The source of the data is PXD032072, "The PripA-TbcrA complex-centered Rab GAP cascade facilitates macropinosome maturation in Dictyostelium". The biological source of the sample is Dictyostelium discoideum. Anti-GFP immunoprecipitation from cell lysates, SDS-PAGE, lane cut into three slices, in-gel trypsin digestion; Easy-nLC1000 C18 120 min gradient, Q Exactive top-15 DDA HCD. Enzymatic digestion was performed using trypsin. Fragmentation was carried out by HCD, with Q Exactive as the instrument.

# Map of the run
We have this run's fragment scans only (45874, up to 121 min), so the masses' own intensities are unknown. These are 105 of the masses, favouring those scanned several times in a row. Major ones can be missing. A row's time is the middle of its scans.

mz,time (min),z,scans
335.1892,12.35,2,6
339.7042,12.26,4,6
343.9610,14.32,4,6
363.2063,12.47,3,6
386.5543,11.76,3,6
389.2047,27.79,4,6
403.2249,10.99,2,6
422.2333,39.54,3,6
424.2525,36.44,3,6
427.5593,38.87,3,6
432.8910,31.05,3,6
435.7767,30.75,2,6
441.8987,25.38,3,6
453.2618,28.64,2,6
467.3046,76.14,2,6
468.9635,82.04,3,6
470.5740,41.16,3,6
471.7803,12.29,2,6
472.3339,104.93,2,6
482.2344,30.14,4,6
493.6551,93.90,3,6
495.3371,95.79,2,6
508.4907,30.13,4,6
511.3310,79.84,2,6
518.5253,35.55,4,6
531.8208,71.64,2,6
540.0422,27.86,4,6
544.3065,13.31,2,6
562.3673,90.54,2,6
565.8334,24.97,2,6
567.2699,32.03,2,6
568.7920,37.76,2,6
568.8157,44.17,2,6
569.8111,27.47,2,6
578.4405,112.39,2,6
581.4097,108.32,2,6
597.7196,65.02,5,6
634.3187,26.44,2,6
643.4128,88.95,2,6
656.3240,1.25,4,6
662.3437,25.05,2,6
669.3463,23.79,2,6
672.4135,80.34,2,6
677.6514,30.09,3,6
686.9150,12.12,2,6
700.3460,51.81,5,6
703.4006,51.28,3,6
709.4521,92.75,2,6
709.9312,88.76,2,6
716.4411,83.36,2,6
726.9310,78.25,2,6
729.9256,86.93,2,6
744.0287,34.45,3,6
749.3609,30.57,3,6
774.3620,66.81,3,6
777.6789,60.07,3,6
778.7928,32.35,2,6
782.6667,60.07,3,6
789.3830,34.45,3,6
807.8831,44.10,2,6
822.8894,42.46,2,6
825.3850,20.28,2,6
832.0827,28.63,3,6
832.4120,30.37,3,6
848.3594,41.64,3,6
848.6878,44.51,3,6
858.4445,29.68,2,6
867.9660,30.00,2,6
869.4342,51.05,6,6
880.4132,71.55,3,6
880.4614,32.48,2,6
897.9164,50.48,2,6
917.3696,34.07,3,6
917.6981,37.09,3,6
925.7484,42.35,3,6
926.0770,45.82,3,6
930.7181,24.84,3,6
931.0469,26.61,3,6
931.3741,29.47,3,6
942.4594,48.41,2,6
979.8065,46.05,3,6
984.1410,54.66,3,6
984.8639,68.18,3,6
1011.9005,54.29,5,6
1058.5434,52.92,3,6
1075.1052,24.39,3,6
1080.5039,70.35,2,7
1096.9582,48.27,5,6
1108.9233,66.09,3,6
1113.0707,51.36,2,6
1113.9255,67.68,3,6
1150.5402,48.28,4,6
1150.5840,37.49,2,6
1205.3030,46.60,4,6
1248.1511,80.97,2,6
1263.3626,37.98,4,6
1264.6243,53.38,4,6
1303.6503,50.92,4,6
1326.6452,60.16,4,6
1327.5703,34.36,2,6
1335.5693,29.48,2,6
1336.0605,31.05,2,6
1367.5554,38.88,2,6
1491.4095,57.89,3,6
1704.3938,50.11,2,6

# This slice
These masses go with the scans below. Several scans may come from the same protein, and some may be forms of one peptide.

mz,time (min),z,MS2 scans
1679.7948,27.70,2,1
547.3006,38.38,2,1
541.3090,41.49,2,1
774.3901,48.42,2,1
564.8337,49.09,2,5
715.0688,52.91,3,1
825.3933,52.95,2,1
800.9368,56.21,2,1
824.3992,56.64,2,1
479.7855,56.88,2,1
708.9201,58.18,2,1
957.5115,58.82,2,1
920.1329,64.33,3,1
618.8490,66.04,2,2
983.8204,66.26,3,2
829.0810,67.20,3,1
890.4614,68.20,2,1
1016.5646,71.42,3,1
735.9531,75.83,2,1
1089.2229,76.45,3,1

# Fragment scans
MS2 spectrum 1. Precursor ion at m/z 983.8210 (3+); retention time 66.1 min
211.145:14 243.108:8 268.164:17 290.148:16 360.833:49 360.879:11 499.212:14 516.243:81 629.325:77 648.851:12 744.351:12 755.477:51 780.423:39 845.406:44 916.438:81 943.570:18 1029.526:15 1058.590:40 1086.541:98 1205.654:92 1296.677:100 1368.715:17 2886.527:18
Proposed peptide: LSSEFNNENVLYNQPLGIATDIPEDR picked at isotope +1, probability 75%
Fragment ions: 290.148 is y(2) +DR; 516.243 is y(4) +PE; 629.325 is y(5) +I; 744.351 is y(6) +D; 845.406 is y(7) +T; 916.438 is y(8) +A; 1029.526 is y(9) +I; 1086.541 is y(10) +G; 1296.677 is y(12) +PL; 648.851 is y(12)++; 499.212 is y(4)-NH3; 211.145 is internal-PL; 243.108 is internal-NQ; 268.164 is internal-PLG

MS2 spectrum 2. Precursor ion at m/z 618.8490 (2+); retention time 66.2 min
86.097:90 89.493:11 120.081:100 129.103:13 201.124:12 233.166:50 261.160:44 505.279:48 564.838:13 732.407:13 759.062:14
Proposed peptide: FLMIINPFNK, probability 90%
Fragment ions: 261.160 is b(2) +FL; 505.279 is b(4) +MI; 732.407 is b(6) +IN; 129.103 is y(1)-H2O; 233.166 is a(2); 86.097 is imm. L/I; 120.081 is imm. F

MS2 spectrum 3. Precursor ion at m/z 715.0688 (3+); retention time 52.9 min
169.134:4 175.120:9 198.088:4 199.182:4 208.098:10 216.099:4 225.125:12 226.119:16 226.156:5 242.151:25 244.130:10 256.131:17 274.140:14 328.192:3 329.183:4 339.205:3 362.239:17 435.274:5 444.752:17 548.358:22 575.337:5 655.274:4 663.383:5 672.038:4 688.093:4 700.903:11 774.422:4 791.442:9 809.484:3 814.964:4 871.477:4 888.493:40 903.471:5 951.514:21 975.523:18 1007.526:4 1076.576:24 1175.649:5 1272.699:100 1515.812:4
Proposed peptide: LQSSVLDKPVTSPQDIFIR, probability 99%
Fragment ions: 175.120 is y(1) +R; 435.274 is y(3) +FI; 548.358 is y(4) +I; 663.383 is y(5) +D; 791.442 is y(6) +Q; 888.493 is y(7) +P; 444.752 is y(7)++; 975.523 is y(8) +S; 1076.576 is y(9) +T; 1175.649 is y(10) +V; 1272.699 is y(11) +P; 700.903 is y(12)++ +K; 1515.812 is y(13) +D; 814.964 is y(14)++ +L; 951.514 is y(17)++ +SSV; 242.151 is b(2) +LQ; 329.183 is b(3) +S; 871.477 is b(8); 774.422 is y(6)-NH3; 225.125 is b(2)-NH3; 198.088 is internal-QS-H2O; 216.099 is internal-QS; 226.119 is internal-PQ; 226.156 is internal-KP; 244.130 is internal-DK; 256.131 is internal-SSV-H2O; 274.140 is internal-SSV

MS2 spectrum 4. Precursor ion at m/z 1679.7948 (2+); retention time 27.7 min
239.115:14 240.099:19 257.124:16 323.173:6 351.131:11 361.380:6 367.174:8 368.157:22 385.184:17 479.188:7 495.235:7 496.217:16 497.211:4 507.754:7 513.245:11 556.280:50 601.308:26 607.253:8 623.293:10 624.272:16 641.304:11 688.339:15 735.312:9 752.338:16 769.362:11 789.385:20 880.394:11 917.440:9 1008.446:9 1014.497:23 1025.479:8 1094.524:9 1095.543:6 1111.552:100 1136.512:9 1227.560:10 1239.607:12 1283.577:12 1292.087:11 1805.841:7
Proposed peptide: LQLEQLEEQQQQQQSQQQQQQQQTSTTS, probability 90%
Fragment ions: 496.217 is y(5); 624.272 is y(6) +Q; 752.338 is y(7) +Q; 880.394 is y(8) +Q; 1008.446 is y(9) +Q; 1136.512 is y(10) +Q; 1111.552 is b(9); 1239.607 is b(10) +Q; 607.253 is y(6)-NH3; 735.312 is y(7)-NH3; 1094.524 is b(9)-NH3

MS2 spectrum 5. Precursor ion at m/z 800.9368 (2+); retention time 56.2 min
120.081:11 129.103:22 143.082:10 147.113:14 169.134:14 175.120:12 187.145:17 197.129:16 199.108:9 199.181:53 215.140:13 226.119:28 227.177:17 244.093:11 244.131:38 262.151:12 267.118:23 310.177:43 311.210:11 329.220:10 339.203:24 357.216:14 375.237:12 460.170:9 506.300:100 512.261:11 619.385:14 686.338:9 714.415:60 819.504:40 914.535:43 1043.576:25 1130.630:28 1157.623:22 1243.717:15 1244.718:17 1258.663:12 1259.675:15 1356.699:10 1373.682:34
Proposed peptide: LIDTNELSPIELSR picked at isotope +1, probability 99%
Fragment ions: 175.120 is y(1) +R; 262.151 is y(2) +S; 375.237 is y(3) +L; 714.415 is y(6) +PIE; 914.535 is y(8) +LS; 1043.576 is y(9) +E; 1157.623 is y(10) +N; 1258.663 is y(11) +T; 1373.682 is y(12) +D; 227.177 is b(2) +LI; 686.338 is b(6); 199.181 is a(2); 460.170 is internal-DTNE; 1259.675 is y(11) 13C

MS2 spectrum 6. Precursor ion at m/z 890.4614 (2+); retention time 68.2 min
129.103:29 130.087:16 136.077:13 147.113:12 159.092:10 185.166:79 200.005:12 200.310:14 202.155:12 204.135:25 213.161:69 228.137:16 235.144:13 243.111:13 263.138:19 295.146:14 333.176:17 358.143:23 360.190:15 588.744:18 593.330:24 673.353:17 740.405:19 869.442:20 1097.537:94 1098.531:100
Proposed peptide: LVIDNQPMEFFIEGK, probability 99%
Fragment ions: 147.113 is y(1) +K; 204.135 is y(2) +G; 333.176 is y(3) +E; 593.330 is y(5) +FI; 740.405 is y(6) +F; 869.442 is y(7) +E; 1097.537 is y(9) +PM; 213.161 is b(2) +LV; 129.103 is y(1)-H2O; 130.087 is y(1)-NH3; 185.166 is a(2); 243.111 is internal-NQ; 295.146 is internal-FF; 358.143 is internal-PME; 1098.531 is y(9) 13C

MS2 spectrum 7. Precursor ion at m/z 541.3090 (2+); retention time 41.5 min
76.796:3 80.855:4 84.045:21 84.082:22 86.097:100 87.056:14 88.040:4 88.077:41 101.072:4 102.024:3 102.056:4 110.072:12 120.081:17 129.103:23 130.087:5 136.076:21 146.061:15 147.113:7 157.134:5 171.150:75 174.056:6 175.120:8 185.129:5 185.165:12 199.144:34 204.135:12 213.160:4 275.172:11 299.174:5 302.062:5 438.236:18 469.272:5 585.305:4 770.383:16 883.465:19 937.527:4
Proposed peptide: VVLANFYAGK, probability 99%
Fragment ions: 147.113 is y(1) +K; 204.135 is y(2) +G; 275.172 is y(3) +A; 438.236 is y(4) +Y; 585.305 is y(5) +F; 770.383 is y(7) +AN; 883.465 is y(8) +L; 199.144 is b(2) +VV; 129.103 is y(1)-H2O; 130.087 is y(1)-NH3; 171.150 is a(2); 157.134 is internal-LA-CO; 185.129 is internal-LA; 185.165 is internal-VL-CO; 213.160 is internal-VL; 299.174 is internal-LAN; 84.082 is imm. K-NH3; 86.097 is imm. L/I; 87.056 is imm. N; 120.081 is imm. F; 136.076 is imm. Y

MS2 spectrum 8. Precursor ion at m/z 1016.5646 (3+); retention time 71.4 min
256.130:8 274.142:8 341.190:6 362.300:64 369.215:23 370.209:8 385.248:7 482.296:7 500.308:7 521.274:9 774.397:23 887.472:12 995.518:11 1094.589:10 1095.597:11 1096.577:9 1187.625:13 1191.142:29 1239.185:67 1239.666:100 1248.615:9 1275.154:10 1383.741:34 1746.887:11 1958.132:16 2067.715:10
Proposed peptide: SVSLLAPPPTQPLTYVPVSNVIGNYVGHK, probability 90%
Fragment ions: 341.190 is y(3) +GHK; 774.397 is y(7); 887.472 is y(8) +I; 1187.625 is y(11) +SNV; 1383.741 is y(13) +PV; 1746.887 is y(16) +TYV; 1239.185 is y(23)++; 274.142 is b(3) +SVS; 500.308 is b(5) +LL; 256.130 is b(3)-H2O; 369.215 is b(4)-H2O; 482.296 is b(5)-H2O; 385.248 is internal-SLLA; 521.274 is internal-PPPTQ

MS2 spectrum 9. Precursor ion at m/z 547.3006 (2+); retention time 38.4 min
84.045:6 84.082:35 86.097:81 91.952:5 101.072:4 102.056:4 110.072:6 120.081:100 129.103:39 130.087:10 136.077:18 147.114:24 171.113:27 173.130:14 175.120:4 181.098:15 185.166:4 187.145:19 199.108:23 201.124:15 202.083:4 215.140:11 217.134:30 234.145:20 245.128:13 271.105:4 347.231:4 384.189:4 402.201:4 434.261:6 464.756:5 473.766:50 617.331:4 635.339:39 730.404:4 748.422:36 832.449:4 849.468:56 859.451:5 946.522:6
Proposed peptide: FPTLSNSLSK, probability 99%
Fragment ions: 147.114 is y(1) +K; 234.145 is y(2) +S; 347.231 is y(3) +L; 434.261 is y(4) +S; 635.339 is y(6) +SN; 748.422 is y(7) +L; 849.468 is y(8) +T; 946.522 is y(9) +P; 473.766 is y(9)++; 245.128 is b(2) +FP; 129.103 is y(1)-H2O; 130.087 is y(1)-NH3; 617.331 is y(6)-H2O; 730.404 is y(7)-H2O; 832.449 is y(8)-NH3; 464.756 is y(9)-H2O++; 217.134 is a(2); 171.113 is internal-PT-CO; 173.130 is internal-LS-CO; 181.098 is internal-PT-H2O; 187.145 is internal-TL-CO; 199.108 is internal-PT; 201.124 is internal-LS; 202.083 is internal-SN; 215.140 is internal-TL; 402.201 is internal-LSNS; 84.082 is imm. K-NH3; 86.097 is imm. L/I; 120.081 is imm. F

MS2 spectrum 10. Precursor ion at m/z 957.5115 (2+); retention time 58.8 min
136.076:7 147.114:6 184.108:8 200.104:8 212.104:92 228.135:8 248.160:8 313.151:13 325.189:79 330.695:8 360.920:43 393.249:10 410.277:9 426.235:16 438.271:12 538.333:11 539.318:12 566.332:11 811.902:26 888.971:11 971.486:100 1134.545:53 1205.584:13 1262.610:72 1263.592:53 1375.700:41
Proposed peptide: ITPNLLGAYPNTYTFTK, probability 99%
Fragment ions: 147.114 is y(1) +K; 248.160 is y(2) +T; 971.486 is y(8); 1134.545 is y(9) +Y; 1205.584 is y(10) +A; 1262.610 is y(11) +G; 1375.700 is y(12) +L; 426.235 is b(4); 539.318 is b(5) +L; 184.108 is internal-PN-CO; 212.104 is internal-PN; 228.135 is internal-NL; 313.151 is internal-TPN; 325.189 is internal-PNL; 438.271 is internal-PNLL; 566.332 is internal-PNLLGA; 136.076 is imm. Y

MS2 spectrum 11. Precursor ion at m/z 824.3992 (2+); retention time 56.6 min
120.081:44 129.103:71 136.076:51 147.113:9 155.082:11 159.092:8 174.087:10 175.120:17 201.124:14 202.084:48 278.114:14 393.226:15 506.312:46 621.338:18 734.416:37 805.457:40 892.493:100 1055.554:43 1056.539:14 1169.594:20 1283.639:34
Proposed peptide: SNYNNYSALDIFAR, probability 99%
Fragment ions: 175.120 is y(1) +R; 393.226 is y(3) +FA; 506.312 is y(4) +I; 621.338 is y(5) +D; 734.416 is y(6) +L; 805.457 is y(7) +A; 892.493 is y(8) +S; 1055.554 is y(9) +Y; 1169.594 is y(10) +N; 1283.639 is y(11) +N; 202.084 is b(2) +SN; 174.087 is a(2); 278.114 is internal-NY; 120.081 is imm. F; 136.076 is imm. Y

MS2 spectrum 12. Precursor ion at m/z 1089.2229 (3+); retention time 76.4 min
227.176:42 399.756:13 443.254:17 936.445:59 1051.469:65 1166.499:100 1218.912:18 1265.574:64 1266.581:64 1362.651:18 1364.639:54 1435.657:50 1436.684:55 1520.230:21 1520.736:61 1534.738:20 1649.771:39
Proposed peptide: IITDVNEINESLFKDVAVVDDEENEFIR, probability 90%
Fragment ions: 936.445 is y(7); 1051.469 is y(8) +D; 1166.499 is y(9) +D; 1265.574 is y(10) +V; 1364.639 is y(11) +V; 1435.657 is y(12) +A; 1534.738 is y(13) +V; 1649.771 is y(14) +D; 1362.651 is y(23)++; 1520.230 is y(26)++ +TDV; 227.176 is b(2) +II; 443.254 is b(4) +TD; 1266.581 is y(10) 13C; 1520.736 is y(26)++ 13C

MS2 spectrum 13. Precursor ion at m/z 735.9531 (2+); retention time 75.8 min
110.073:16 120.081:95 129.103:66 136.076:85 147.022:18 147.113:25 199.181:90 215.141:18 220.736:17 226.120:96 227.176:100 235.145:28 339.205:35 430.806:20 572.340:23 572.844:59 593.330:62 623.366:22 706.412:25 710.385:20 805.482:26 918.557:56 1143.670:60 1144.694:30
Proposed peptide: ILTPQLVIGLFEK, probability 99%
Fragment ions: 147.113 is y(1) +K; 593.330 is y(5); 706.412 is y(6) +I; 805.482 is y(7) +V; 918.557 is y(8) +L; 1143.670 is y(10) +PQ; 572.340 is y(10)++; 227.176 is b(2) +IL; 129.103 is y(1)-H2O; 199.181 is a(2); 215.141 is internal-LT; 226.120 is internal-PQ; 339.205 is internal-PQL; 120.081 is imm. F

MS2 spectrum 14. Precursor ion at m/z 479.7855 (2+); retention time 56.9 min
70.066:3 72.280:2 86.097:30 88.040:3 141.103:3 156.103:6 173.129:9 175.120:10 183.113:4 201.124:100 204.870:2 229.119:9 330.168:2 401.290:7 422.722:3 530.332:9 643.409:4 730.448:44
Proposed peptide: DISLELLR, probability 99%
Fragment ions: 175.120 is y(1) +R; 401.290 is y(3) +LL; 530.332 is y(4) +E; 643.409 is y(5) +L; 730.448 is y(6) +S; 229.119 is b(2) +DI; 88.040 is a(1); 201.124 is a(2); 330.168 is internal-SLE; 86.097 is imm. L/I

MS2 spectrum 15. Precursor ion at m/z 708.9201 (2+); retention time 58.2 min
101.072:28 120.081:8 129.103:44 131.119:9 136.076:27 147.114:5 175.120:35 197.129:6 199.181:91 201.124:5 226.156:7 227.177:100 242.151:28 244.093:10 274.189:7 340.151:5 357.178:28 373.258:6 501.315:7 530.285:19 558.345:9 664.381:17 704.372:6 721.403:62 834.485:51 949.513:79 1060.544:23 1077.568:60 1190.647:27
Proposed peptide: LLIQDLGYQVVR, probability 99%
Fragment ions: 175.120 is y(1) +R; 274.189 is y(2) +V; 373.258 is y(3) +V; 501.315 is y(4) +Q; 664.381 is y(5) +Y; 721.403 is y(6) +G; 834.485 is y(7) +L; 949.513 is y(8) +D; 1077.568 is y(9) +Q; 227.177 is b(2) +LL; 704.372 is y(6)-NH3; 1060.544 is y(9)-NH3; 530.285 is y(9)-H2O++; 199.181 is a(2); 242.151 is internal-IQ; 244.093 is internal-QD; 357.178 is internal-IQD; 101.072 is imm. Q; 136.076 is imm. Y

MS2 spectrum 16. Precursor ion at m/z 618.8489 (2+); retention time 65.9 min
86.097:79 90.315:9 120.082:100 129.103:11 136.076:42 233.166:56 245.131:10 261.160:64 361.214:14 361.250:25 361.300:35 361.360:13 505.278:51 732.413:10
The same precursor as scan 2 and at about the same time. Shared peaks include that scan's b(2), b(4) and b(6).
Proposed peptide: FLMIINPFNK, probability 90%
Fragment ions: 261.160 is b(2) +FL; 505.278 is b(4) +MI; 732.413 is b(6) +IN; 129.103 is y(1)-H2O; 233.166 is a(2); 245.131 is internal-LM; 86.097 is imm. L/I; 120.082 is imm. F

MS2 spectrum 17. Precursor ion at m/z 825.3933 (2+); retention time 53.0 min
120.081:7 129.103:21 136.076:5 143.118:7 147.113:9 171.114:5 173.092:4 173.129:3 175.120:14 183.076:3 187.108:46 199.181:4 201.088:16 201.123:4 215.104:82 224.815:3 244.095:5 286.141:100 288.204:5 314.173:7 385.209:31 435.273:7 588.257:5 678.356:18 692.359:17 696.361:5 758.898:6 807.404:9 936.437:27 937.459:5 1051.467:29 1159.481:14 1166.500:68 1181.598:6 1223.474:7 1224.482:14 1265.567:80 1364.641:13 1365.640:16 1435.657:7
Compared with scan 12, the neutral mass is about 1615.87 Da lighter. Recurring here: that scan's y(7), y(8), y(9), y(10), y(11) and y(12).
Proposed peptide: DVAVVDDEENEFIR, probability 99%
Fragment ions: 175.120 is y(1) +R; 288.204 is y(2) +I; 435.273 is y(3) +F; 678.356 is y(5) +NE; 807.404 is y(6) +E; 936.437 is y(7) +E; 1051.467 is y(8) +D; 1166.500 is y(9) +D; 1265.567 is y(10) +V; 1364.641 is y(11) +V; 1435.657 is y(12) +A; 215.104 is b(2) +DV; 286.141 is b(3) +A; 385.209 is b(4) +V; 187.108 is a(2); 143.118 is internal-VA-CO; 171.114 is internal-VA; 244.095 is internal-EN; 314.173 is internal-VVD; 120.081 is imm. F; 1365.640 is y(11) 13C

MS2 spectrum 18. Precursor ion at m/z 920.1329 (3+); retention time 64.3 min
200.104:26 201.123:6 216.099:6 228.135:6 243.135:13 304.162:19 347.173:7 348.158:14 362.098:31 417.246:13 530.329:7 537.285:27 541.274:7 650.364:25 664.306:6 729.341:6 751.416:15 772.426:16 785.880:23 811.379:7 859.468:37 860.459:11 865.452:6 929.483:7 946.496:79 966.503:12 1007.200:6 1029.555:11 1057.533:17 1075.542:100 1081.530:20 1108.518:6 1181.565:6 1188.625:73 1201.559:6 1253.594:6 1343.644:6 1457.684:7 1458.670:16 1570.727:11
Proposed peptide: SLQHALTNTDFDNLLESSNQLIER, probability 99%
Fragment ions: 304.162 is y(2) +ER; 417.246 is y(3) +I; 530.329 is y(4) +L; 772.426 is y(6) +NQ; 859.468 is y(7) +S; 946.496 is y(8) +S; 1075.542 is y(9) +E; 1188.625 is y(10) +L; 201.123 is b(2) +SL; 537.285 is b(5) +QHA; 650.364 is b(6) +L; 751.416 is b(7) +T; 865.452 is b(8) +N; 966.503 is b(9) +T; 1081.530 is b(10) +D; 541.274 is b(10)++; 1343.644 is b(12) +FD; 1457.684 is b(13) +N; 729.341 is b(13)++; 1570.727 is b(14) +L; 785.880 is b(14)++; 929.483 is y(8)-NH3; 1057.533 is y(9)-H2O; 216.099 is internal-TN; 228.135 is internal-NL; 243.135 is internal-LE

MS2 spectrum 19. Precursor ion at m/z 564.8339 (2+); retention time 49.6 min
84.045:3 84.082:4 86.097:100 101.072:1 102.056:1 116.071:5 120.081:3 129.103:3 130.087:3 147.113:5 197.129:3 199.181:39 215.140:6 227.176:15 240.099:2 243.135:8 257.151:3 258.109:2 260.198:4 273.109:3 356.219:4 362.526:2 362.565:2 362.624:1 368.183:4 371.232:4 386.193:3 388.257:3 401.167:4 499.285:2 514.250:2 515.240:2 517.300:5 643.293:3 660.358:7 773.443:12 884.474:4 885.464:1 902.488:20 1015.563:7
Proposed peptide: no reliable match

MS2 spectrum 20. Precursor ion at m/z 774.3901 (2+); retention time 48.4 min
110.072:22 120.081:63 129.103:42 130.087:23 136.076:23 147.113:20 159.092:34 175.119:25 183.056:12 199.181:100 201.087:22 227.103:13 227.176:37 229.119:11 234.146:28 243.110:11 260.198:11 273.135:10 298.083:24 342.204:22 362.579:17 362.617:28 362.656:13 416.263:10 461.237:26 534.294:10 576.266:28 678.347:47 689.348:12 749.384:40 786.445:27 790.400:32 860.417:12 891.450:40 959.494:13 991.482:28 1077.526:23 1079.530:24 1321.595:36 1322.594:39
Proposed peptide: IIDEWTTLDNEAK, probability 99%
Fragment ions: 147.113 is y(1) +K; 461.237 is y(4) +NEA; 576.266 is y(5) +D; 689.348 is y(6) +L; 790.400 is y(7) +T; 891.450 is y(8) +T; 1077.526 is y(9) +W; 1321.595 is y(11) +DE; 227.176 is b(2) +II; 342.204 is b(3) +D; 129.103 is y(1)-H2O; 130.087 is y(1)-NH3; 199.181 is a(2); 201.087 is internal-EA; 229.119 is internal-ID; 159.092 is imm. W; 1322.594 is y(11) 13C

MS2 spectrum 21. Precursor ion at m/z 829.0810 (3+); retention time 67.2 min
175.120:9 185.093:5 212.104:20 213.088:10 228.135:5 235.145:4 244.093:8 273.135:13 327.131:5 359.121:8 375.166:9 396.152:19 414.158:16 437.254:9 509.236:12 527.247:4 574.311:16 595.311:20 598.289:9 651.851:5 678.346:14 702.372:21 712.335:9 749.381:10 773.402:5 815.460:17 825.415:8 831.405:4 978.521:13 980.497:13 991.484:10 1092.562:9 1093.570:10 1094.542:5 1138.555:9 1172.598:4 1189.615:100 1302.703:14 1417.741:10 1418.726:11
Proposed peptide: DPNSLANLDQDLPNYLQHYVR, probability 99%
Fragment ions: 175.120 is y(1) +R; 437.254 is y(3) +YV; 574.311 is y(4) +H; 702.372 is y(5) +Q; 815.460 is y(6) +L; 978.521 is y(7) +Y; 1092.562 is y(8) +N; 1189.615 is y(9) +P; 595.311 is y(9)++; 1302.703 is y(10) +L; 651.851 is y(10)++; 1417.741 is y(11) +D; 773.402 is y(12)++ +Q; 213.088 is b(2) +DP; 327.131 is b(3) +N; 414.158 is b(4) +S; 527.247 is b(5) +L; 598.289 is b(6) +A; 712.335 is b(7) +N; 825.415 is b(8) +L; 1172.598 is y(9)-NH3; 396.152 is b(4)-H2O; 509.236 is b(5)-H2O; 185.093 is a(2); 212.104 is internal-PN; 228.135 is internal-NL; 244.093 is internal-DQ; 359.121 is internal-DQD; 375.166 is internal-PNY; 1093.570 is y(8) 13C

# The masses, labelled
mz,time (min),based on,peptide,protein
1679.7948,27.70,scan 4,LQLEQLEEQQQQQQSQQQQQQQQTSTTS,elp1
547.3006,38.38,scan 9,FPTLSNSLSK,ggtA
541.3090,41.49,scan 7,VVLANFYAGK,Phospholipid/glycerol acyltransferase domain-containing protein (Q54I12)
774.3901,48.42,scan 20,IIDEWTTLDNEAK,ggtA
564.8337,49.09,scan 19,no label,-
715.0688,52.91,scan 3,LQSSVLDKPVTSPQDIFIR,ggtA
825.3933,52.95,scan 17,DVAVVDDEENEFIR,ggtA
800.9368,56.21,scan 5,LIDTNELSPIELSR picked at isotope +1,ggtA
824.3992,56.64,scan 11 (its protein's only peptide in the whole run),SNYNNYSALDIFAR,purC/E (rests on one peptide)
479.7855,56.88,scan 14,DISLELLR,ggtA
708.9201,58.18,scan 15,LLIQDLGYQVVR,Phospholipid/glycerol acyltransferase domain-containing protein (Q54I12)
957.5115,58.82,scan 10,ITPNLLGAYPNTYTFTK,Phospholipid/glycerol acyltransferase domain-containing protein (Q54I12)
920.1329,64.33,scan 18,SLQHALTNTDFDNLLESSNQLIER,ggtA
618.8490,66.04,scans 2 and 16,FLMIINPFNK,ggtA
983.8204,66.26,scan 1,LSSEFNNENVLYNQPLGIATDIPEDR picked at isotope +1 (uncertain),"ggtA, if the peptide is right"
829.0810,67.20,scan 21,DPNSLANLDQDLPNYLQHYVR,ggtA
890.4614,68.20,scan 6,LVIDNQPMEFFIEGK,Phospholipid/glycerol acyltransferase domain-containing protein (Q54I12)
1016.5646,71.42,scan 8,SVSLLAPPPTQPLTYVPVSNVIGNYVGHK,elp1
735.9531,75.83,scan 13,ILTPQLVIGLFEK,ggtA
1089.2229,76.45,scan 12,IITDVNEINESLFKDVAVVDDEENEFIR,ggtA

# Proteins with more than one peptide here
- Scans 2, 3, 5, 9, 12, 13, 14, 16, 17, 18, 20 and 21: 11 peptides of Probable UDP-glucose:glycoprotein glucosyltransferase A (ggtA, Q8T191). These scans cover residues 166-193, 378-387, 419-432, 504-522, 654-677, 830-837, 885-897, 1078-1087, 1557-1577 and 1622-1634 of its 1681 residues. Scan 1 may belong here too.
- Scans 4 and 8: 2 peptides of Elongator complex protein 1 (elp1, Q54Q66). These scans cover residues 646-674 and 1337-1364 of its 1390 residues.
- Scans 6, 7, 10 and 15: 4 peptides of Phospholipid/glycerol acyltransferase domain-containing protein (DDB_G0289081, Q54I12). These scans cover residues 2-11, 196-212, 672-686 and 879-890 of its 1279 residues.